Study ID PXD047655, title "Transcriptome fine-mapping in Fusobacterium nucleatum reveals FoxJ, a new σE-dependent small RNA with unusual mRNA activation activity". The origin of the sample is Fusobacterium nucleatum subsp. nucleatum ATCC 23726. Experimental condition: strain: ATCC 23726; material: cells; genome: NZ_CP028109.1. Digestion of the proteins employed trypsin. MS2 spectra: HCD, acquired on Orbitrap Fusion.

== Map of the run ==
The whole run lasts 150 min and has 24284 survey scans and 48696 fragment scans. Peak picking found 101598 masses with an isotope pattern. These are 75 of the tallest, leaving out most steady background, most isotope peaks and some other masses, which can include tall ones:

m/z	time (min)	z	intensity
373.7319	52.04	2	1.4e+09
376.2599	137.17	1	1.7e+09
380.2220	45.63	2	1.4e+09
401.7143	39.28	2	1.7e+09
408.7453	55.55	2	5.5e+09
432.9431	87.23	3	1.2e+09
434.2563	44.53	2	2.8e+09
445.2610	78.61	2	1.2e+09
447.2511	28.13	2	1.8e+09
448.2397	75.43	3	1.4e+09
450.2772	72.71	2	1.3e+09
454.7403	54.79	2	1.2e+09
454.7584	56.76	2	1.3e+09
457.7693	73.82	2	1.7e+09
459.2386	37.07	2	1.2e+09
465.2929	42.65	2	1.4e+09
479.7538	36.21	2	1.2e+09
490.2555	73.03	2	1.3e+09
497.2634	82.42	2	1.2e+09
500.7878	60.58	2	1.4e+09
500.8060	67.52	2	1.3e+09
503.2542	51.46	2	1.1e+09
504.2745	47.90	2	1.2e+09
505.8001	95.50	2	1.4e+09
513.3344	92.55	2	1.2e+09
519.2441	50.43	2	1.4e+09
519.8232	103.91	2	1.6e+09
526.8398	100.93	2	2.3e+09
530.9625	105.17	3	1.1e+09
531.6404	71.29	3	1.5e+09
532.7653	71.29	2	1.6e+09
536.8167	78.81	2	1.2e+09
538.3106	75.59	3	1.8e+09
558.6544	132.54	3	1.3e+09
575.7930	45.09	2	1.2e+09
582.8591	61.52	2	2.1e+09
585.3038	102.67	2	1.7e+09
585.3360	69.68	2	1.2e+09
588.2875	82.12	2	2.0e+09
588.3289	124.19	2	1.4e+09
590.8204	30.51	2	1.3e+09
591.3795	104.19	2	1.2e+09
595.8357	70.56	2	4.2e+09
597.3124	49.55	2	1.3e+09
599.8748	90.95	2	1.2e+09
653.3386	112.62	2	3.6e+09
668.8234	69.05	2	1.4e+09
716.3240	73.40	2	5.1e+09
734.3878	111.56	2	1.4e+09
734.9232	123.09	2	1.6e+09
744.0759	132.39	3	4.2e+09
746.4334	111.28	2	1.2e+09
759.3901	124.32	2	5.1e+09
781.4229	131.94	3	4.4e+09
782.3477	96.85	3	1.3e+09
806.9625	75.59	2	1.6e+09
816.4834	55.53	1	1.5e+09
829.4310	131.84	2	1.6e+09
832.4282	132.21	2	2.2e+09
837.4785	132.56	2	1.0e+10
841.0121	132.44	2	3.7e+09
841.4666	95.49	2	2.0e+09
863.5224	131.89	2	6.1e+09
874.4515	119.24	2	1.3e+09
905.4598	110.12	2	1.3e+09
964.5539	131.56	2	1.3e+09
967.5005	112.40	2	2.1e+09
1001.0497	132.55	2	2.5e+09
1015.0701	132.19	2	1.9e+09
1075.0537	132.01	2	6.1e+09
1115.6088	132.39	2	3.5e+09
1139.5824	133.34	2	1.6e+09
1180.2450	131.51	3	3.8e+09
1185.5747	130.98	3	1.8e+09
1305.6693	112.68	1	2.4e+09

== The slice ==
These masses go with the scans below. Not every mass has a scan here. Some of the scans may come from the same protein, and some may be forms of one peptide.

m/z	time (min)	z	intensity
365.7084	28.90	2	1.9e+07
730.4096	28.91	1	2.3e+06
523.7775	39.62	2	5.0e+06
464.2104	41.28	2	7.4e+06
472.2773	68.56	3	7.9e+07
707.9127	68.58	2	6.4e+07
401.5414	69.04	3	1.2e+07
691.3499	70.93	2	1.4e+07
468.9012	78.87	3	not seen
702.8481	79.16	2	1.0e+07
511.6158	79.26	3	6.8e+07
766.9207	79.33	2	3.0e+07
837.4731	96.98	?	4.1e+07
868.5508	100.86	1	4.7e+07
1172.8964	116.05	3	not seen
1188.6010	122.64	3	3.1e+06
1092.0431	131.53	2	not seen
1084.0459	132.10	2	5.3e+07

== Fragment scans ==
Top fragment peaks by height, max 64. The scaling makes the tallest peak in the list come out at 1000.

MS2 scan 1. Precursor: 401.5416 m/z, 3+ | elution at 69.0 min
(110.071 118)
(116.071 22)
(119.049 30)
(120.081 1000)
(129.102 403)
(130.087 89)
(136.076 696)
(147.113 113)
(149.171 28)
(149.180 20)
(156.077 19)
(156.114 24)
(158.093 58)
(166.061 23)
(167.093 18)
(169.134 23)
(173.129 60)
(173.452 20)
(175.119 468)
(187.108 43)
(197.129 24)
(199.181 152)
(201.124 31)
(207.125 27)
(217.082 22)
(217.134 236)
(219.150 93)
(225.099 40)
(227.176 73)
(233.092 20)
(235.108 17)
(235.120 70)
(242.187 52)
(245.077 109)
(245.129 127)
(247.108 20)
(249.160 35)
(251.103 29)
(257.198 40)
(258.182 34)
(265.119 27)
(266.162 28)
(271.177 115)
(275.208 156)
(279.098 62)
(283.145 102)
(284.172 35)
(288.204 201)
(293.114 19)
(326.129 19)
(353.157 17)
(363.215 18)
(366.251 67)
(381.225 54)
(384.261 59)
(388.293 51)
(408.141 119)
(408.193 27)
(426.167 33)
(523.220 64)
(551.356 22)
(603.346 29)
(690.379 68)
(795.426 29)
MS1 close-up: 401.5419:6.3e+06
First choice: PFYDEYIKK, 99%
Labelled peaks:
(110.071 118) = none
(116.071 22) = none
(119.049 30) = none
(120.081 1000) = immonium F
(129.102 403) = y1-H2O
(130.087 89) = y1-NH3
(136.076 696) = immonium Y
(147.113 113) = y1
(149.171 28) = none
(149.180 20) = none
(156.077 19) = none
(156.114 24) = none
(158.093 58) = none
(166.061 23) = none
(167.093 18) = none
(169.134 23) = none
(173.129 60) = none
(173.452 20) = none
(175.119 468) = none
(187.108 43) = none
(197.129 24) = none
(199.181 152) = none
(201.124 31) = none
(207.125 27) = none
(217.082 22) = internal DE-CO
(217.134 236) = a2
(219.150 93) = none
(225.099 40) = none
(227.176 73) = none
(233.092 20) = none
(235.108 17) = none
(235.120 70) = none
(242.187 52) = internal IK
(245.077 109) = internal DE
(245.129 127) = b2
(247.108 20) = none
(249.160 35) = none
(251.103 29) = internal YD-CO
(257.198 40) = y2-H2O
(258.182 34) = y2-NH3
(265.119 27) = internal EY-CO
(266.162 28) = none
(271.177 115) = none
(275.208 156) = y2
(279.098 62) = internal YD
(283.145 102) = none
(284.172 35) = none
(288.204 201) = none
(293.114 19) = internal EY
(326.129 19) = none
(353.157 17) = none
(363.215 18) = none
(366.251 67) = none
(381.225 54) = none
(384.261 59) = none
(388.293 51) = y3
(408.141 119) = internal YDE
(408.193 27) = b3
(426.167 33) = internal FYD
(523.220 64) = b4
(551.356 22) = y4
(603.346 29) = none
(690.379 68) = none
(795.426 29) = y6

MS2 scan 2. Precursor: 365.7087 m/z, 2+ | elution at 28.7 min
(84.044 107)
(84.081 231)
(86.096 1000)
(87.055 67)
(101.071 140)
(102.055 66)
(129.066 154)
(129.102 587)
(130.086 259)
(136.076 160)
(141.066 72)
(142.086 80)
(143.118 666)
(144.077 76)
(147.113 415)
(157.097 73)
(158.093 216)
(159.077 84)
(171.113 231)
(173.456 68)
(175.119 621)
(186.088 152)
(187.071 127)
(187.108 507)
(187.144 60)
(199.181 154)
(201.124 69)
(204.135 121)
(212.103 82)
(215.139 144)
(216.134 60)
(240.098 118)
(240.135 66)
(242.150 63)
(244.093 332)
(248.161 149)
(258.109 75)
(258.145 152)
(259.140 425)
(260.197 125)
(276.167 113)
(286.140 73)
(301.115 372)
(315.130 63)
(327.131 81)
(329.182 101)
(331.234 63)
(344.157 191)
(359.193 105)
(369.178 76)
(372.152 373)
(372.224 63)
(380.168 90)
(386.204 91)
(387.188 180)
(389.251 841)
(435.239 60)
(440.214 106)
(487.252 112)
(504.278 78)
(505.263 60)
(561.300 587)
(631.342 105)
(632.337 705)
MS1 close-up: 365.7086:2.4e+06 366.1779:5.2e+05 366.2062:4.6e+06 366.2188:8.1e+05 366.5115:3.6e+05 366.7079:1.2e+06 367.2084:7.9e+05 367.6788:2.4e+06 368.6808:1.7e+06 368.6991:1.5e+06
First choice: VGENAIK, 99%
Labelled peaks:
(84.044 107) = immonium E-H2O
(84.081 231) = immonium K-NH3
(86.096 1000) = immonium L/I
(87.055 67) = immonium N
(101.071 140) = none
(102.055 66) = immonium E
(129.066 154) = none
(129.102 587) = a2
(130.086 259) = y1-NH3
(136.076 160) = none
(141.066 72) = none
(142.086 80) = none
(143.118 666) = none
(144.077 76) = none
(147.113 415) = y1
(157.097 73) = b2
(158.093 216) = none
(159.077 84) = none
(171.113 231) = none
(173.456 68) = none
(175.119 621) = none
(186.088 152) = none
(187.071 127) = none
(187.108 507) = none
(187.144 60) = none
(199.181 154) = none
(201.124 69) = none
(204.135 121) = none
(212.103 82) = none
(215.139 144) = none
(216.134 60) = none
(240.098 118) = none
(240.135 66) = none
(242.150 63) = none
(244.093 332) = none
(248.161 149) = none
(258.109 75) = none
(258.145 152) = a3
(259.140 425) = none
(260.197 125) = y2
(276.167 113) = none
(286.140 73) = b3
(301.115 372) = internal GEN
(315.130 63) = internal ENA
(327.131 81) = none
(329.182 101) = none
(331.234 63) = y3
(344.157 191) = none
(359.193 105) = none
(369.178 76) = none
(372.152 373) = internal GENA
(372.224 63) = none
(380.168 90) = none
(386.204 91) = none
(387.188 180) = none
(389.251 841) = none
(435.239 60) = none
(440.214 106) = none
(487.252 112) = none
(504.278 78) = none
(505.263 60) = none
(561.300 587) = none
(631.342 105) = y6
(632.337 705) = none

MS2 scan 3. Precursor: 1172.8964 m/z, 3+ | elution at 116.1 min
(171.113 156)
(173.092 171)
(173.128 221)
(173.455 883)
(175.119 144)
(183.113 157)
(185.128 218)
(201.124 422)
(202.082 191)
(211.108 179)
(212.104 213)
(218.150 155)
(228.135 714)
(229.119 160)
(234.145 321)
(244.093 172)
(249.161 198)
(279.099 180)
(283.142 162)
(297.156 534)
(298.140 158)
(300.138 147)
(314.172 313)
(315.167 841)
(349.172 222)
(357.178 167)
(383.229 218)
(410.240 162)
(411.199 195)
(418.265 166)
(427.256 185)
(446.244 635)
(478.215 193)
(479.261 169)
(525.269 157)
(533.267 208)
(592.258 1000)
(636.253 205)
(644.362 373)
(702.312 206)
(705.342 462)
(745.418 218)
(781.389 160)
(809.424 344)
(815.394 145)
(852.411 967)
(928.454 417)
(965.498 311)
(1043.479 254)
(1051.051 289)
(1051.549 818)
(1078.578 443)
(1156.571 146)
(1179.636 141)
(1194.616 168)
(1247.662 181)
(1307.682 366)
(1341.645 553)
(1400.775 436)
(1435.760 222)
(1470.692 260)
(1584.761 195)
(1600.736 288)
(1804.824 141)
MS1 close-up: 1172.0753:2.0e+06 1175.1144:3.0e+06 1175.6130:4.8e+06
First choice: LYPNAQLGKDDLAM(ox)MQQLEGGALDFTFAETGR, 45%; or LYPNAQLGKDDLAMM(ox)QQLEGGALDFTFAETGR, 45%
Labelled peaks under the best match:
(171.113 156) = none
(173.092 171) = none
(173.128 221) = none
(173.455 883) = none
(175.119 144) = y1
(183.113 157) = none
(185.128 218) = none
(201.124 422) = none
(202.082 191) = none
(211.108 179) = none
(212.104 213) = none
(218.150 155) = none
(228.135 714) = none
(229.119 160) = none
(234.145 321) = none
(244.093 172) = none
(249.161 198) = a2
(279.099 180) = none
(283.142 162) = none
(297.156 534) = none
(298.140 158) = none
(300.138 147) = none
(314.172 313) = none
(315.167 841) = none
(349.172 222) = none
(357.178 167) = none
(383.229 218) = none
(410.240 162) = none
(411.199 195) = none
(418.265 166) = none
(427.256 185) = none
(446.244 635) = none
(478.215 193) = none
(479.261 169) = none
(525.269 157) = none
(533.267 208) = y5
(592.258 1000) = none
(636.253 205) = none
(644.362 373) = none
(702.312 206) = none
(705.342 462) = none
(745.418 218) = none
(781.389 160) = y7
(809.424 344) = none
(815.394 145) = none
(852.411 967) = none
(928.454 417) = y8
(965.498 311) = none
(1043.479 254) = y9
(1051.051 289) = none
(1051.549 818) = none
(1078.578 443) = none
(1156.571 146) = y10
(1179.636 141) = none
(1194.616 168) = none
(1247.662 181) = none
(1307.682 366) = none
(1341.645 553) = y13
(1400.775 436) = none
(1435.760 222) = none
(1470.692 260) = y14
(1584.761 195) = none
(1600.736 288) = none
(1804.824 141) = none

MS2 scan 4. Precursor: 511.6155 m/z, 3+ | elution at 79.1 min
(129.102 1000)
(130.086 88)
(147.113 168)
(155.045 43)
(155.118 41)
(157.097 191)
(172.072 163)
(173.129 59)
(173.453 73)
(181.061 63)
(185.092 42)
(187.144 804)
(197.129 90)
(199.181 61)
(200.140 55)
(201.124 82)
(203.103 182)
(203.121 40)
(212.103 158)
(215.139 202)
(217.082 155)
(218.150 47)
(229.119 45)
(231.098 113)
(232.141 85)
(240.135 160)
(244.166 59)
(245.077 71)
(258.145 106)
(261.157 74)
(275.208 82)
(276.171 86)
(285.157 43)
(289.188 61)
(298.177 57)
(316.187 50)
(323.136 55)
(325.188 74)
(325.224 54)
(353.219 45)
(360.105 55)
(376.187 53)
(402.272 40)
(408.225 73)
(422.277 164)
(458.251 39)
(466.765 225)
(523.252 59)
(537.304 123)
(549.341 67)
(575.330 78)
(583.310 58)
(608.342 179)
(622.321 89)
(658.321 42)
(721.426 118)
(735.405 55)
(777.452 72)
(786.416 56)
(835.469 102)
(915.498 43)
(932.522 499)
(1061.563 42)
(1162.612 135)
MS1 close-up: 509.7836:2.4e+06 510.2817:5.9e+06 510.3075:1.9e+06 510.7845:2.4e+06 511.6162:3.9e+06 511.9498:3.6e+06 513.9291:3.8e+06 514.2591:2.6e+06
First choice: GVTITEPNLADFKK, 99%
Labelled peaks:
(129.102 1000) = a2
(130.086 88) = y1-NH3
(147.113 168) = y1
(155.045 43) = none
(155.118 41) = none
(157.097 191) = b2
(172.072 163) = none
(173.129 59) = internal VT-CO
(173.453 73) = none
(181.061 63) = none
(185.092 42) = none
(187.144 804) = internal TI-CO
(197.129 90) = internal TI-H2O
(199.181 61) = none
(200.140 55) = none
(201.124 82) = internal VT
(203.103 182) = internal TE-CO
(203.121 40) = none
(212.103 158) = internal PN
(215.139 202) = internal TI
(217.082 155) = none
(218.150 47) = none
(229.119 45) = none
(231.098 113) = internal TE
(232.141 85) = none
(240.135 160) = b3-H2O
(244.166 59) = none
(245.077 71) = none
(258.145 106) = b3
(261.157 74) = none
(275.208 82) = y2
(276.171 86) = internal FK
(285.157 43) = none
(289.188 61) = none
(298.177 57) = internal TIT-H2O
(316.187 50) = internal TIT
(323.136 55) = none
(325.188 74) = internal PNL
(325.224 54) = none
(353.219 45) = b4-H2O
(360.105 55) = none
(376.187 53) = none
(402.272 40) = none
(408.225 73) = none
(422.277 164) = y3
(458.251 39) = y8-NH3++
(466.765 225) = y8++
(523.252 59) = none
(537.304 123) = y4
(549.341 67) = none
(575.330 78) = none
(583.310 58) = b6-H2O
(608.342 179) = y5
(622.321 89) = none
(658.321 42) = internal PNLADF
(721.426 118) = y6
(735.405 55) = none
(777.452 72) = none
(786.416 56) = none
(835.469 102) = y7
(915.498 43) = y8-NH3
(932.522 499) = y8
(1061.563 42) = y9
(1162.612 135) = y10
Probably mixed in: GNILVDFNK, 2+, precursor 510.28. Ions: b2 172.072, y2 261.157, b3 285.157, y3 408.225, y4 523.252, y5 622.321, y6 735.405

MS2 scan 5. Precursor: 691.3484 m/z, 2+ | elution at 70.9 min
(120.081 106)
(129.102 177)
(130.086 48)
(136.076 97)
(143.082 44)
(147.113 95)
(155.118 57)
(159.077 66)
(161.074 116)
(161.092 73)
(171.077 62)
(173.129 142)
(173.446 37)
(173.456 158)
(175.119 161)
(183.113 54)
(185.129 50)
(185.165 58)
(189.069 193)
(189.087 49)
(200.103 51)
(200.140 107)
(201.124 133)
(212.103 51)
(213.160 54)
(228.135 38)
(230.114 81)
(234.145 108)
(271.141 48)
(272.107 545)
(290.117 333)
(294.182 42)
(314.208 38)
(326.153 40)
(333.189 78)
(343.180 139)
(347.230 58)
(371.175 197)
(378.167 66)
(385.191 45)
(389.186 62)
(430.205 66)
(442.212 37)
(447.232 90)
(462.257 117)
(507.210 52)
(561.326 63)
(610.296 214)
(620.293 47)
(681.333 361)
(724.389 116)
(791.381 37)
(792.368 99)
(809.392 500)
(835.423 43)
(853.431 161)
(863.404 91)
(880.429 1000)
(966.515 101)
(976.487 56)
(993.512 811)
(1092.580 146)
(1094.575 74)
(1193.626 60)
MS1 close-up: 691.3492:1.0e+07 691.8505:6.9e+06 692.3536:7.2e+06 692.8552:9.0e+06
First choice: GMTVLAQAYNGTR, 99%
Labelled peaks:
(120.081 106) = none
(129.102 177) = none
(130.086 48) = none
(136.076 97) = immonium Y
(143.082 44) = none
(147.113 95) = none
(155.118 57) = none
(159.077 66) = internal GT
(161.074 116) = a2
(161.092 73) = none
(171.077 62) = none
(173.129 142) = internal TV-CO
(173.446 37) = none
(173.456 158) = none
(175.119 161) = y1
(183.113 54) = internal TV-H2O
(185.129 50) = internal LA
(185.165 58) = internal VL-CO
(189.069 193) = b2
(189.087 49) = none
(200.103 51) = internal AQ
(200.140 107) = none
(201.124 133) = internal TV
(212.103 51) = none
(213.160 54) = internal VL
(228.135 38) = none
(230.114 81) = none
(234.145 108) = none
(271.141 48) = internal AQA
(272.107 545) = b3-H2O
(290.117 333) = b3
(294.182 42) = none
(314.208 38) = internal TVL
(326.153 40) = none
(333.189 78) = y3
(343.180 139) = none
(347.230 58) = none
(371.175 197) = b4-H2O
(378.167 66) = none
(385.191 45) = none
(389.186 62) = b4
(430.205 66) = y4-NH3
(442.212 37) = none
(447.232 90) = y4
(462.257 117) = none
(507.210 52) = none
(561.326 63) = none
(610.296 214) = y5
(620.293 47) = none
(681.333 361) = y6
(724.389 116) = none
(791.381 37) = y7-H2O
(792.368 99) = y7-NH3
(809.392 500) = y7
(835.423 43) = none
(853.431 161) = none
(863.404 91) = y8-NH3
(880.429 1000) = y8
(966.515 101) = none
(976.487 56) = y9-NH3
(993.512 811) = y9
(1092.580 146) = y10
(1094.575 74) = none
(1193.626 60) = y11

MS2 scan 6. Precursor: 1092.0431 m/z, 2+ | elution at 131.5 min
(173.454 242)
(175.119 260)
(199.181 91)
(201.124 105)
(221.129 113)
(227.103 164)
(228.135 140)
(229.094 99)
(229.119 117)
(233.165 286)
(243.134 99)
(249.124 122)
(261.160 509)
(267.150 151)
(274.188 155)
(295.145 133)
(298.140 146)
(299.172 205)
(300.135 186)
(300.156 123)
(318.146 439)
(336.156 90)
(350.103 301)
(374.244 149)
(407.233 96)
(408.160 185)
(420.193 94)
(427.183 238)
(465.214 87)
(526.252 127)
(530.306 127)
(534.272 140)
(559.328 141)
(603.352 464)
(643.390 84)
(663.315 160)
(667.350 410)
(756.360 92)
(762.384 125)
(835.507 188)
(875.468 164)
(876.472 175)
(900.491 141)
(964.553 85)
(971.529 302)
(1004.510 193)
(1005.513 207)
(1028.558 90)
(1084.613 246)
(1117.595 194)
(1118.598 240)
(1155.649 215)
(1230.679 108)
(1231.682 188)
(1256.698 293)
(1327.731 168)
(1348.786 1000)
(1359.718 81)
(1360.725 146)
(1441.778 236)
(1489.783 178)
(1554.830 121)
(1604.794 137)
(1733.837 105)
First choice: FSTFFPEAEVFTLPYM(ox)IK, 60%
Labelled peaks:
(173.454 242) = none
(175.119 260) = none
(199.181 91) = none
(201.124 105) = none
(221.129 113) = none
(227.103 164) = none
(228.135 140) = none
(229.094 99) = none
(229.119 117) = none
(233.165 286) = none
(243.134 99) = none
(249.124 122) = none
(261.160 509) = none
(267.150 151) = none
(274.188 155) = none
(295.145 133) = none
(298.140 146) = none
(299.172 205) = none
(300.135 186) = none
(300.156 123) = none
(318.146 439) = b3-H2O
(336.156 90) = b3
(350.103 301) = none
(374.244 149) = none
(407.233 96) = y3
(408.160 185) = none
(420.193 94) = none
(427.183 238) = none
(465.214 87) = b4-H2O
(526.252 127) = none
(530.306 127) = none
(534.272 140) = none
(559.328 141) = none
(603.352 464) = y5-CH4SO
(643.390 84) = none
(663.315 160) = none
(667.350 410) = y5
(756.360 92) = none
(762.384 125) = none
(835.507 188) = none
(875.468 164) = none
(876.472 175) = none
(900.491 141) = none
(964.553 85) = y8-CH4SO
(971.529 302) = none
(1004.510 193) = none
(1005.513 207) = none
(1028.558 90) = y8
(1084.613 246) = none
(1117.595 194) = none
(1118.598 240) = none
(1155.649 215) = none
(1230.679 108) = none
(1231.682 188) = none
(1256.698 293) = none
(1327.731 168) = none
(1348.786 1000) = none
(1359.718 81) = none
(1360.725 146) = none
(1441.778 236) = none
(1489.783 178) = none
(1554.830 121) = none
(1604.794 137) = none
(1733.837 105) = none
Probably mixed in: SDM(ox)VEDEELLELVEMEVR, 2+, precursor 1091.00. Ions: y1 175.119, y2 274.188, b3 350.103, y4 534.272, y5 663.315, y6 762.384, y7 875.468, y8 1004.510, y9 1117.595, y10 1230.679, y11 1359.718

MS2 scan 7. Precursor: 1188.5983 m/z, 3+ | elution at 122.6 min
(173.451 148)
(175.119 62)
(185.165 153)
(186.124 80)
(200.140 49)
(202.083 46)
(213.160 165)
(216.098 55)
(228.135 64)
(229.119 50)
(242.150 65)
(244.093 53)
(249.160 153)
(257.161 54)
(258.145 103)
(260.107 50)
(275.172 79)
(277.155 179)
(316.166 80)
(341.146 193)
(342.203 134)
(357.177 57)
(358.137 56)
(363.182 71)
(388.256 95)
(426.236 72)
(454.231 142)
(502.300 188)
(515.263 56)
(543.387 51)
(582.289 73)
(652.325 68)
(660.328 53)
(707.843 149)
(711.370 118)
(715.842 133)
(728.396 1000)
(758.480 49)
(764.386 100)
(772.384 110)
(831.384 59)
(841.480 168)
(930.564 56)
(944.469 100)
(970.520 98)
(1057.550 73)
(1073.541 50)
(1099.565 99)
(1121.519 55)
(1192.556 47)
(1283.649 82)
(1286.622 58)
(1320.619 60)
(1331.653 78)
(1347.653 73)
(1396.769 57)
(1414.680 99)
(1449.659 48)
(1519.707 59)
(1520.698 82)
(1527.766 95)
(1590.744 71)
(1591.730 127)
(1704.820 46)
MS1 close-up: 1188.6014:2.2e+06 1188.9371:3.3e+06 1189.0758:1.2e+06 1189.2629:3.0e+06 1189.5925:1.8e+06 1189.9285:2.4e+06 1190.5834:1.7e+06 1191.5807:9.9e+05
First choice: YLAMTNHILNDQLYLVSNITM(ox)EELPENLQK, 99%
Labelled peaks:
(173.451 148) = none
(175.119 62) = none
(185.165 153) = internal LV-CO
(186.124 80) = none
(200.140 49) = internal LN-CO
(202.083 46) = internal SN
(213.160 165) = internal LV
(216.098 55) = internal TN
(228.135 64) = internal LN
(229.119 50) = none
(242.150 65) = internal QL
(244.093 53) = internal DQ
(249.160 153) = a2
(257.161 54) = y2-H2O
(258.145 103) = y2-NH3
(260.107 50) = none
(275.172 79) = y2
(277.155 179) = b2
(316.166 80) = none
(341.146 193) = internal PEN
(342.203 134) = none
(357.177 57) = internal DQL
(358.137 56) = internal NDQ
(363.182 71) = none
(388.256 95) = y3
(426.236 72) = none
(454.231 142) = internal LPEN
(502.300 188) = y4
(515.263 56) = none
(543.387 51) = none
(582.289 73) = internal PENLQ
(652.325 68) = none
(660.328 53) = none
(707.843 149) = b12++
(711.370 118) = y6-NH3
(715.842 133) = none
(728.396 1000) = y6
(758.480 49) = none
(764.386 100) = b13++
(772.384 110) = none
(831.384 59) = b7
(841.480 168) = y7
(930.564 56) = none
(944.469 100) = b8
(970.520 98) = y8
(1057.550 73) = b9
(1073.541 50) = none
(1099.565 99) = y9
(1121.519 55) = none
(1192.556 47) = none
(1283.649 82) = y11-CH4SO
(1286.622 58) = b11
(1320.619 60) = none
(1331.653 78) = none
(1347.653 73) = y11
(1396.769 57) = none
(1414.680 99) = b12
(1449.659 48) = none
(1519.707 59) = none
(1520.698 82) = none
(1527.766 95) = b13
(1590.744 71) = none
(1591.730 127) = none
(1704.820 46) = none

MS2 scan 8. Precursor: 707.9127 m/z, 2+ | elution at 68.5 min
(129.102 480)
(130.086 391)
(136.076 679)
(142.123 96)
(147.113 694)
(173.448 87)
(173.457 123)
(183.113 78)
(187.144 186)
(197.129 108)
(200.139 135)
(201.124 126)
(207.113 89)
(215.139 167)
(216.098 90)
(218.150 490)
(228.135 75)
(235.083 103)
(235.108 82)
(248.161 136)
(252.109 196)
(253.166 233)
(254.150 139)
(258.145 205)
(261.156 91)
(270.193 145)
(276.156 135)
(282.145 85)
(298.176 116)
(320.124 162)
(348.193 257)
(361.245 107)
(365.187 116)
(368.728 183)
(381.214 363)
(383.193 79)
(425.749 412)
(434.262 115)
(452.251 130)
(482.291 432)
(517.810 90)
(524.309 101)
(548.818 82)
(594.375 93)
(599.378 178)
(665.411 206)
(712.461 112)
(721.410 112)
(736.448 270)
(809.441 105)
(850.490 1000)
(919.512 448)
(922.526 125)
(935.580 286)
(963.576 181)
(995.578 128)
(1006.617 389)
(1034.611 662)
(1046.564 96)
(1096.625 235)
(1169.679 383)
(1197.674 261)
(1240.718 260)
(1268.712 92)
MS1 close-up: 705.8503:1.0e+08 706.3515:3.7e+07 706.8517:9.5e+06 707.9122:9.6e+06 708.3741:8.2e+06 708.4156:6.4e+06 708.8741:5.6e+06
First choice: LRVPGAAANLAYAK, 99%
Labelled peaks:
(129.102 480) = y1-H2O
(130.086 391) = y1-NH3
(136.076 679) = immonium Y
(142.123 96) = none
(147.113 694) = y1
(173.448 87) = none
(173.457 123) = none
(183.113 78) = none
(187.144 186) = none
(197.129 108) = internal VP
(200.139 135) = y2-H2O
(201.124 126) = y2-NH3
(207.113 89) = internal AY-CO
(215.139 167) = none
(216.098 90) = none
(218.150 490) = y2
(228.135 75) = internal NL
(235.083 103) = none
(235.108 82) = internal AY
(248.161 136) = none
(252.109 196) = none
(253.166 233) = b2-NH3
(254.150 139) = internal VPG
(258.145 205) = none
(261.156 91) = none
(270.193 145) = b2
(276.156 135) = none
(282.145 85) = none
(298.176 116) = none
(320.124 162) = none
(348.193 257) = internal LAY
(361.245 107) = none
(365.187 116) = none
(368.728 183) = b8++
(381.214 363) = y3
(383.193 79) = none
(425.749 412) = b9++
(434.262 115) = none
(452.251 130) = y4
(482.291 432) = b10++
(517.810 90) = b11++
(524.309 101) = none
(548.818 82) = none
(594.375 93) = b6
(599.378 178) = none
(665.411 206) = b7
(712.461 112) = none
(721.410 112) = none
(736.448 270) = b8
(809.441 105) = none
(850.490 1000) = b9
(919.512 448) = none
(922.526 125) = none
(935.580 286) = a10
(963.576 181) = b10
(995.578 128) = none
(1006.617 389) = a11
(1034.611 662) = b11
(1046.564 96) = y11
(1096.625 235) = none
(1169.679 383) = a12
(1197.674 261) = b12
(1240.718 260) = a13
(1268.712 92) = b13

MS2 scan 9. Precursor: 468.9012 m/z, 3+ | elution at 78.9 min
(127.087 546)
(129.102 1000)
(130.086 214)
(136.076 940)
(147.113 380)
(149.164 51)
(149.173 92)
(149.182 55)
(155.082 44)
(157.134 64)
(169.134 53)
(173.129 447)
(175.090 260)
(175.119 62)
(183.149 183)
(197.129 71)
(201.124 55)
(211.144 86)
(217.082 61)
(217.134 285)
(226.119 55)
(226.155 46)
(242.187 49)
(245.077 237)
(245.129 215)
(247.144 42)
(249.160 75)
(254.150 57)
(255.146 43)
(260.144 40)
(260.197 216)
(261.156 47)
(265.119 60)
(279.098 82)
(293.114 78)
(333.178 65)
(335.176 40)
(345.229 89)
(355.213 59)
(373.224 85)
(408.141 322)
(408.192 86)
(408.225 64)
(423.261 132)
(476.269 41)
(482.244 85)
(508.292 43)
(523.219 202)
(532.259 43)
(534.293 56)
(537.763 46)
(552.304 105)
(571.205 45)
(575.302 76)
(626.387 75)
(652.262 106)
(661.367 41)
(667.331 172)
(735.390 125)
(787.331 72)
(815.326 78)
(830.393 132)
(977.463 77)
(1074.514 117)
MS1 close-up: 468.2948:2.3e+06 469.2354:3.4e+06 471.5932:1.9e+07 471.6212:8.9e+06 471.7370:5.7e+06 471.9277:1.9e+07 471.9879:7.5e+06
First choice: AMKPFYDEYIK, 99%
Labelled peaks:
(127.087 546) = none
(129.102 1000) = y1-H2O
(130.086 214) = y1-NH3
(136.076 940) = immonium Y
(147.113 380) = y1
(149.164 51) = none
(149.173 92) = none
(149.182 55) = none
(155.082 44) = none
(157.134 64) = none
(169.134 53) = none
(173.129 447) = none
(175.090 260) = a2
(175.119 62) = none
(183.149 183) = none
(197.129 71) = none
(201.124 55) = none
(211.144 86) = none
(217.082 61) = none
(217.134 285) = none
(226.119 55) = none
(226.155 46) = none
(242.187 49) = y2-H2O
(245.077 237) = none
(245.129 215) = none
(247.144 42) = none
(249.160 75) = none
(254.150 57) = none
(255.146 43) = none
(260.144 40) = none
(260.197 216) = y2
(261.156 47) = none
(265.119 60) = none
(279.098 82) = none
(293.114 78) = none
(333.178 65) = none
(335.176 40) = none
(345.229 89) = none
(355.213 59) = none
(373.224 85) = internal KPF
(408.141 322) = internal YDE
(408.192 86) = internal PFY
(408.225 64) = none
(423.261 132) = y3
(476.269 41) = none
(482.244 85) = none
(508.292 43) = none
(523.219 202) = internal PFYD
(532.259 43) = none
(534.293 56) = y4-H2O
(537.763 46) = y8++
(552.304 105) = y4
(571.205 45) = internal YDEY
(575.302 76) = b5
(626.387 75) = none
(652.262 106) = internal PFYDE
(661.367 41) = none
(667.331 172) = y5
(735.390 125) = none
(787.331 72) = none
(815.326 78) = internal PFYDEY
(830.393 132) = y6
(977.463 77) = y7
(1074.514 117) = y8

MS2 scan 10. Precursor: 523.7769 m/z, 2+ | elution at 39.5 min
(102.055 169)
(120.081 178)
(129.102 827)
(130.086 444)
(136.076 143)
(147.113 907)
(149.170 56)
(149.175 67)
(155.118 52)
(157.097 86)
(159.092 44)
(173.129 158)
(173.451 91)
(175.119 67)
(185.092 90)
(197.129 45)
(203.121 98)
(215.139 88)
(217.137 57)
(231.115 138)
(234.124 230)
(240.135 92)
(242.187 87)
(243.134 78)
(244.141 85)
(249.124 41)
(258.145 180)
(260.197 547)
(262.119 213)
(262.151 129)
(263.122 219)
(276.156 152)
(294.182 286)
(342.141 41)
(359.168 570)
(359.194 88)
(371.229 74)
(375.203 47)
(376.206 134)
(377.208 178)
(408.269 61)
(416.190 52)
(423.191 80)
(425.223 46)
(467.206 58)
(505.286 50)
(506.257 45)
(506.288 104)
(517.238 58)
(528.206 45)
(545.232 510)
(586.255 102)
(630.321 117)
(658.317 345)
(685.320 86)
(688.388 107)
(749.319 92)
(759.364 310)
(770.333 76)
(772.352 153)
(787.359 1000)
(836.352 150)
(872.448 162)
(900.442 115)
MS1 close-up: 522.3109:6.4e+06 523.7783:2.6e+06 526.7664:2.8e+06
First choice: RSN(deam)GEIELK, 99%
Labelled peaks:
(102.055 169) = immonium E
(120.081 178) = none
(129.102 827) = y1-H2O
(130.086 444) = y1-NH3
(136.076 143) = none
(147.113 907) = y1
(149.170 56) = none
(149.175 67) = none
(155.118 52) = none
(157.097 86) = none
(159.092 44) = none
(173.129 158) = none
(173.451 91) = none
(175.119 67) = none
(185.092 90) = none
(197.129 45) = none
(203.121 98) = none
(215.139 88) = internal EI-CO
(217.137 57) = none
(231.115 138) = none
(234.124 230) = none
(240.135 92) = none
(242.187 87) = y2-H2O
(243.134 78) = internal EI
(244.141 85) = b2
(249.124 41) = none
(258.145 180) = none
(260.197 547) = y2
(262.119 213) = none
(262.151 129) = none
(263.122 219) = none
(276.156 152) = none
(294.182 286) = none
(342.141 41) = b3-NH3
(359.168 570) = b3
(359.194 88) = none
(371.229 74) = y3-H2O
(375.203 47) = none
(376.206 134) = none
(377.208 178) = none
(408.269 61) = none
(416.190 52) = b4
(423.191 80) = none
(425.223 46) = none
(467.206 58) = none
(505.286 50) = none
(506.257 45) = none
(506.288 104) = none
(517.238 58) = a5
(528.206 45) = b5-NH3
(545.232 510) = b5
(586.255 102) = none
(630.321 117) = a6
(658.317 345) = b6
(685.320 86) = none
(688.388 107) = y6
(749.319 92) = none
(759.364 310) = a7
(770.333 76) = b7-NH3
(772.352 153) = none
(787.359 1000) = b7
(836.352 150) = none
(872.448 162) = a8
(900.442 115) = b8

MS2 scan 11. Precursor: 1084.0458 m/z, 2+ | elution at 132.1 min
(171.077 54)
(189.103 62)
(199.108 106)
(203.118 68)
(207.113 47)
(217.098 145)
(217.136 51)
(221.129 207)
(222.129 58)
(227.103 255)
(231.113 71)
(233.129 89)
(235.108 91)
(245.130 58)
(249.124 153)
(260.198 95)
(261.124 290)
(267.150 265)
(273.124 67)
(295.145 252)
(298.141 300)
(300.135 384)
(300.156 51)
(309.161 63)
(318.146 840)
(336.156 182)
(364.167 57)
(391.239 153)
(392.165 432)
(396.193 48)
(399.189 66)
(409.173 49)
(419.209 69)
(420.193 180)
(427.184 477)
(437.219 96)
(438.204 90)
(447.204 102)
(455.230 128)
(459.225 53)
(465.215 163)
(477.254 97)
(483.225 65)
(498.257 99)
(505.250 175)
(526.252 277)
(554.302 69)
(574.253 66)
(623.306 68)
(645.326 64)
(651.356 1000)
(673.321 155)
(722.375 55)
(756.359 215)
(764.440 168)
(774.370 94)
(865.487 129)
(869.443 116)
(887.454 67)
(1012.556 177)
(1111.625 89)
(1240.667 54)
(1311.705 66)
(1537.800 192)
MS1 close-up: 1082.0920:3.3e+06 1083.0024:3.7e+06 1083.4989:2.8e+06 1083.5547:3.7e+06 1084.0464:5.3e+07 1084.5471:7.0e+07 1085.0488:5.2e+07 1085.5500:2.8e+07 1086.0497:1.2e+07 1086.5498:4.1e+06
First choice: FSTFFPEAEVFTLPYMIK, 99%
Labelled peaks:
(171.077 54) = none
(189.103 62) = none
(199.108 106) = none
(203.118 68) = none
(207.113 47) = a2
(217.098 145) = b2-H2O
(217.136 51) = none
(221.129 207) = none
(222.129 58) = none
(227.103 255) = none
(231.113 71) = none
(233.129 89) = none
(235.108 91) = b2
(245.130 58) = none
(249.124 153) = none
(260.198 95) = y2
(261.124 290) = none
(267.150 265) = none
(273.124 67) = none
(295.145 252) = none
(298.141 300) = internal PEA
(300.135 384) = none
(300.156 51) = internal AEV
(309.161 63) = none
(318.146 840) = b3-H2O
(336.156 182) = b3
(364.167 57) = none
(391.239 153) = y3
(392.165 432) = internal PYM
(396.193 48) = internal TFF
(399.189 66) = none
(409.173 49) = none
(419.209 69) = none
(420.193 180) = none
(427.184 477) = internal PEAE
(437.219 96) = none
(438.204 90) = none
(447.204 102) = none
(455.230 128) = a4
(459.225 53) = none
(465.215 163) = b4-H2O
(477.254 97) = none
(483.225 65) = b4
(498.257 99) = none
(505.250 175) = internal LPYM
(526.252 277) = internal PEAEV
(554.302 69) = y4
(574.253 66) = none
(623.306 68) = none
(645.326 64) = none
(651.356 1000) = y5
(673.321 155) = internal PEAEVF
(722.375 55) = none
(756.359 215) = none
(764.440 168) = y6
(774.370 94) = none
(865.487 129) = y7
(869.443 116) = none
(887.454 67) = none
(1012.556 177) = y8
(1111.625 89) = y9
(1240.667 54) = y10
(1311.705 66) = y11
(1537.800 192) = y13

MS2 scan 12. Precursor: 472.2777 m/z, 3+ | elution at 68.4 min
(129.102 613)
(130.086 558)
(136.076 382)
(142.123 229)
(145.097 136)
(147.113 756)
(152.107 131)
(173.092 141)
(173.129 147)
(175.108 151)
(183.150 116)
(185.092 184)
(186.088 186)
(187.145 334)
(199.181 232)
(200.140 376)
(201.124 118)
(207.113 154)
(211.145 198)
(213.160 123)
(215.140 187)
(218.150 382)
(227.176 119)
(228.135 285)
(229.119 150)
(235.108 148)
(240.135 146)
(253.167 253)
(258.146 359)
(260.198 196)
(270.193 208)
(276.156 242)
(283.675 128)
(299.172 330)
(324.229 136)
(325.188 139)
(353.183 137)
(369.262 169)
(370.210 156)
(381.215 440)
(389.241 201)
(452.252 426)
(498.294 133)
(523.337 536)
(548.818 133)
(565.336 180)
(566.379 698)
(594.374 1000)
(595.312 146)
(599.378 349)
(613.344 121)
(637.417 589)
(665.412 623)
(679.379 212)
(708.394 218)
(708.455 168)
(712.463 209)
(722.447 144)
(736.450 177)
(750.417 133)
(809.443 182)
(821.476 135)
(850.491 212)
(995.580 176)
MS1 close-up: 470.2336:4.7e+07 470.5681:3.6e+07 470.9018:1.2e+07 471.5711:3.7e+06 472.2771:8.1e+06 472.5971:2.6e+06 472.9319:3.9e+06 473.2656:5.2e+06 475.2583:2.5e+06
Same neutral mass as scan 8, in a different charge state and at about the same time. Shared peaks include scan 8's b6, b7, b8, b9, y1, y2, y3 and y4.
First choice: LRVPGAAANLAYAK, 99%
Labelled peaks:
(129.102 613) = y1-H2O
(130.086 558) = y1-NH3
(136.076 382) = immonium Y
(142.123 229) = none
(145.097 136) = none
(147.113 756) = y1
(152.107 131) = none
(173.092 141) = none
(173.129 147) = none
(175.108 151) = none
(183.150 116) = none
(185.092 184) = none
(186.088 186) = internal AN
(187.145 334) = none
(199.181 232) = none
(200.140 376) = y2-H2O
(201.124 118) = y2-NH3
(207.113 154) = internal AY-CO
(211.145 198) = none
(213.160 123) = none
(215.140 187) = none
(218.150 382) = y2
(227.176 119) = none
(228.135 285) = internal NL
(229.119 150) = none
(235.108 148) = internal AY
(240.135 146) = none
(253.167 253) = b2-NH3
(258.146 359) = none
(260.198 196) = none
(270.193 208) = b2
(276.156 242) = none
(283.675 128) = none
(299.172 330) = internal ANL
(324.229 136) = none
(325.188 139) = internal VPGA
(353.183 137) = none
(369.262 169) = b3
(370.210 156) = internal AANL
(381.215 440) = y3
(389.241 201) = none
(452.252 426) = y4
(498.294 133) = none
(523.337 536) = b5
(548.818 133) = none
(565.336 180) = y5
(566.379 698) = a6
(594.374 1000) = b6
(595.312 146) = none
(599.378 349) = none
(613.344 121) = none
(637.417 589) = a7
(665.412 623) = b7
(679.379 212) = y6
(708.394 218) = none
(708.455 168) = a8
(712.463 209) = none
(722.447 144) = none
(736.450 177) = b8
(750.417 133) = y7
(809.443 182) = none
(821.476 135) = none
(850.491 212) = b9
(995.580 176) = none

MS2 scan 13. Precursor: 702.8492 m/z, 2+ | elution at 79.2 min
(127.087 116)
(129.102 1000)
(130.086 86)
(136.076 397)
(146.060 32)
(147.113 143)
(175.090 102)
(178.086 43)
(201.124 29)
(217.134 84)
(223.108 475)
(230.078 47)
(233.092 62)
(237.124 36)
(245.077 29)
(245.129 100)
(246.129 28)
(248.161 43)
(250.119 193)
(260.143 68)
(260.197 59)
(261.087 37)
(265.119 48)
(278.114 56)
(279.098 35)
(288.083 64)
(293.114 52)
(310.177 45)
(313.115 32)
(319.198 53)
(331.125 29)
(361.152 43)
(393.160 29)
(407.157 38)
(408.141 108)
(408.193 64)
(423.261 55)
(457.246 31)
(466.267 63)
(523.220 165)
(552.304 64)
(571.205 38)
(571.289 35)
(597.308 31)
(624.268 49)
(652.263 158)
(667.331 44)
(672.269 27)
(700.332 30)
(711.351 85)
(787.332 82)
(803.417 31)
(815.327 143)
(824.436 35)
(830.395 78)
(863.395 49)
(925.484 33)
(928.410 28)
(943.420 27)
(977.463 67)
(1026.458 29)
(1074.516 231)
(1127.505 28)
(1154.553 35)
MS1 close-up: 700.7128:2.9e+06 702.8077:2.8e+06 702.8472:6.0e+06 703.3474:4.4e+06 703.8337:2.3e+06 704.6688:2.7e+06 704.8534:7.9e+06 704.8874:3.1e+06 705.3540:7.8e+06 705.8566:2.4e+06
Same neutral mass as scan 9, in a different charge state and at about the same time. Recurring here: scan 9's y1, y2, y3, y4, y5, y6, y7 and y8.
First choice: AMKPFYDEYIK, 99%
Labelled peaks:
(127.087 116) = none
(129.102 1000) = y1-H2O
(130.086 86) = y1-NH3
(136.076 397) = immonium Y
(146.060 32) = none
(147.113 143) = y1
(175.090 102) = a2
(178.086 43) = none
(201.124 29) = none
(217.134 84) = none
(223.108 475) = none
(230.078 47) = none
(233.092 62) = none
(237.124 36) = none
(245.077 29) = none
(245.129 100) = none
(246.129 28) = none
(248.161 43) = none
(250.119 193) = none
(260.143 68) = none
(260.197 59) = y2
(261.087 37) = none
(265.119 48) = none
(278.114 56) = none
(279.098 35) = none
(288.083 64) = none
(293.114 52) = none
(310.177 45) = none
(313.115 32) = none
(319.198 53) = none
(331.125 29) = none
(361.152 43) = none
(393.160 29) = none
(407.157 38) = none
(408.141 108) = internal YDE
(408.193 64) = internal PFY
(423.261 55) = y3
(457.246 31) = none
(466.267 63) = none
(523.220 165) = internal PFYD
(552.304 64) = y4
(571.205 38) = internal YDEY
(571.289 35) = none
(597.308 31) = none
(624.268 49) = none
(652.263 158) = internal PFYDE
(667.331 44) = y5
(672.269 27) = none
(700.332 30) = none
(711.351 85) = none
(787.332 82) = none
(803.417 31) = none
(815.327 143) = internal PFYDEY
(824.436 35) = none
(830.395 78) = y6
(863.395 49) = none
(925.484 33) = none
(928.410 28) = none
(943.420 27) = none
(977.463 67) = y7
(1026.458 29) = none
(1074.516 231) = y8
(1127.505 28) = none
(1154.553 35) = none

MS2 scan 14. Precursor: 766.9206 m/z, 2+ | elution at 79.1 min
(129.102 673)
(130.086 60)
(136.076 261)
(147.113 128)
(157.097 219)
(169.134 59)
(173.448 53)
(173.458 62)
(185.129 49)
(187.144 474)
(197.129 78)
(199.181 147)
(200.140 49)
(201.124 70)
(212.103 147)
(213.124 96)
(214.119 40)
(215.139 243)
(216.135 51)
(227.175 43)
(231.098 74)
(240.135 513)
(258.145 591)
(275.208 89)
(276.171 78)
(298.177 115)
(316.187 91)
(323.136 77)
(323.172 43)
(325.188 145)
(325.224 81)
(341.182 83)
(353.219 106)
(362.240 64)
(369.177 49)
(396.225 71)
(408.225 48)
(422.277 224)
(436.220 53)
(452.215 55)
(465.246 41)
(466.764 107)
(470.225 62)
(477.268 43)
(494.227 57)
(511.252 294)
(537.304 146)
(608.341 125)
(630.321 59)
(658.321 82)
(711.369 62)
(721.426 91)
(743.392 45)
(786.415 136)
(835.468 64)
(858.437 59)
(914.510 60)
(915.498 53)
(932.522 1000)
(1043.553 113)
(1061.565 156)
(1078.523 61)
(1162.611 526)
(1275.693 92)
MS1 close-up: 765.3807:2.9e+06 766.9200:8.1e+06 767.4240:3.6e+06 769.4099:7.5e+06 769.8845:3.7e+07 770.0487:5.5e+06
Same neutral mass as scan 4, at another charge and at about the same time. Recurring here: scan 4's y4, y5, y6, y7, y8, y8++, y9 and y10.
First choice: GVTITEPNLADFKK, 99%
Labelled peaks:
(129.102 673) = a2
(130.086 60) = y1-NH3
(136.076 261) = none
(147.113 128) = y1
(157.097 219) = b2
(169.134 59) = none
(173.448 53) = none
(173.458 62) = none
(185.129 49) = internal LA
(187.144 474) = internal TI-CO
(197.129 78) = internal TI-H2O
(199.181 147) = none
(200.140 49) = none
(201.124 70) = internal VT
(212.103 147) = internal PN
(213.124 96) = none
(214.119 40) = none
(215.139 243) = internal TI
(216.135 51) = none
(227.175 43) = none
(231.098 74) = internal TE
(240.135 513) = b3-H2O
(258.145 591) = b3
(275.208 89) = y2
(276.171 78) = internal FK
(298.177 115) = internal TIT-H2O
(316.187 91) = internal TIT
(323.136 77) = none
(323.172 43) = none
(325.188 145) = internal PNL
(325.224 81) = none
(341.182 83) = none
(353.219 106) = b4-H2O
(362.240 64) = none
(369.177 49) = none
(396.225 71) = internal PNLA
(408.225 48) = none
(422.277 224) = y3
(436.220 53) = none
(452.215 55) = none
(465.246 41) = none
(466.764 107) = y8++
(470.225 62) = none
(477.268 43) = none
(494.227 57) = none
(511.252 294) = internal PNLAD
(537.304 146) = y4
(608.341 125) = y5
(630.321 59) = none
(658.321 82) = internal PNLADF
(711.369 62) = none
(721.426 91) = y6
(743.392 45) = none
(786.415 136) = none
(835.468 64) = y7
(858.437 59) = none
(914.510 60) = y8-H2O
(915.498 53) = y8-NH3
(932.522 1000) = y8
(1043.553 113) = y9-H2O
(1061.565 156) = y9
(1078.523 61) = none
(1162.611 526) = y10
(1275.693 92) = y11

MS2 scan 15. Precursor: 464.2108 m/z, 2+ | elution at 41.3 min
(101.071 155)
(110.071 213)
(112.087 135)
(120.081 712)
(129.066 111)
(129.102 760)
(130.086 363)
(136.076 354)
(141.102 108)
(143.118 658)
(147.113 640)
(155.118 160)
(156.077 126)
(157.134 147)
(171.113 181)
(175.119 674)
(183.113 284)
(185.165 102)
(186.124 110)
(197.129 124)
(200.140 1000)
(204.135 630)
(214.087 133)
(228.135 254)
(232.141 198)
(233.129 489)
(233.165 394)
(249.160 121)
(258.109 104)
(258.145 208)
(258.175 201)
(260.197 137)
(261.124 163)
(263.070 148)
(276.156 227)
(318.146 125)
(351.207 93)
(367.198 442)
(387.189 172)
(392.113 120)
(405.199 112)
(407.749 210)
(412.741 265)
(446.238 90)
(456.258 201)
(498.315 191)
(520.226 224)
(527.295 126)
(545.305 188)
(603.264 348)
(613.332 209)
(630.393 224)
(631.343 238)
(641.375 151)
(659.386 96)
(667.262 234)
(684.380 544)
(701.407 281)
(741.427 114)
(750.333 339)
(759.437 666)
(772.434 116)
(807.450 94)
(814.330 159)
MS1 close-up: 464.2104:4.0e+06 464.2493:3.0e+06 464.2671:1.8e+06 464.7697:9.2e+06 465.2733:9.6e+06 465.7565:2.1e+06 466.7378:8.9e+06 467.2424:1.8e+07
First choice: LFM(ox)DEEK, 99%
Labelled peaks:
(101.071 155) = none
(110.071 213) = none
(112.087 135) = none
(120.081 712) = immonium F
(129.066 111) = none
(129.102 760) = y1-H2O
(130.086 363) = y1-NH3
(136.076 354) = none
(141.102 108) = none
(143.118 658) = none
(147.113 640) = y1
(155.118 160) = none
(156.077 126) = none
(157.134 147) = none
(171.113 181) = none
(175.119 674) = none
(183.113 284) = none
(185.165 102) = none
(186.124 110) = none
(197.129 124) = none
(200.140 1000) = none
(204.135 630) = none
(214.087 133) = none
(228.135 254) = none
(232.141 198) = none
(233.129 489) = none
(233.165 394) = a2
(249.160 121) = none
(258.109 104) = none
(258.145 208) = y2-H2O
(258.175 201) = none
(260.197 137) = none
(261.124 163) = none
(263.070 148) = none
(276.156 227) = y2
(318.146 125) = none
(351.207 93) = none
(367.198 442) = none
(387.189 172) = y3-H2O
(392.113 120) = internal M(ox)DE
(405.199 112) = y3
(407.749 210) = none
(412.741 265) = none
(446.238 90) = none
(456.258 201) = none
(498.315 191) = none
(520.226 224) = y4
(527.295 126) = none
(545.305 188) = none
(603.264 348) = y5-CH4SO
(613.332 209) = none
(630.393 224) = none
(631.343 238) = none
(641.375 151) = none
(659.386 96) = none
(667.262 234) = y5
(684.380 544) = none
(701.407 281) = none
(741.427 114) = none
(750.333 339) = y6-CH4SO
(759.437 666) = none
(772.434 116) = none
(807.450 94) = none
(814.330 159) = y6

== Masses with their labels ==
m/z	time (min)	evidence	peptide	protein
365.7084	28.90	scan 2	VGENAIK	siaP
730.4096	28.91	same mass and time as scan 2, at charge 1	VGENAIK	siaP
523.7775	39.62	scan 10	RSN(deam)GEIELK	siaP
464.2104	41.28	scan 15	LFM(ox)DEEK	siaP
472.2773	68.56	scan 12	LRVPGAAANLAYAK	siaP
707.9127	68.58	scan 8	LRVPGAAANLAYAK	siaP
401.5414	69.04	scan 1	PFYDEYIKK	siaP
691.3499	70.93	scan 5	GMTVLAQAYNGTR	siaP
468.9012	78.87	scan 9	AMKPFYDEYIK	siaP
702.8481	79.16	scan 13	AMKPFYDEYIK	siaP
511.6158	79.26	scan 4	GVTITEPNLADFKK	siaP
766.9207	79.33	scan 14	GVTITEPNLADFKK	siaP
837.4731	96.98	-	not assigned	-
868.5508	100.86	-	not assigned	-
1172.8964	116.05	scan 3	LYPNAQLGKDDLAM(ox)MQQLEGGALDFTFAETGR (site uncertain)	siaP
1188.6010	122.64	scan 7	YLAMTNHILNDQLYLVSNITM(ox)EELPENLQK	siaP
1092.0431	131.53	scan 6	FSTFFPEAEVFTLPYM(ox)IK (uncertain)	siaP, if the peptide is right
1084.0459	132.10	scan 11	FSTFFPEAEVFTLPYMIK	siaP

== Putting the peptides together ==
- Scans 1, 2, 3, 4, 5, 7, 8, 9, 10, 11, 12, 13, 14 and 15: 11 peptides of Sialic acid-binding periplasmic protein SiaP (siaP, D5RBC6). These scans cover residues 53-111, 137-149, 168-181, 225-254, 270-276, 286-311 and 315-321 of its 327 residues. Scan 6 may belong here too.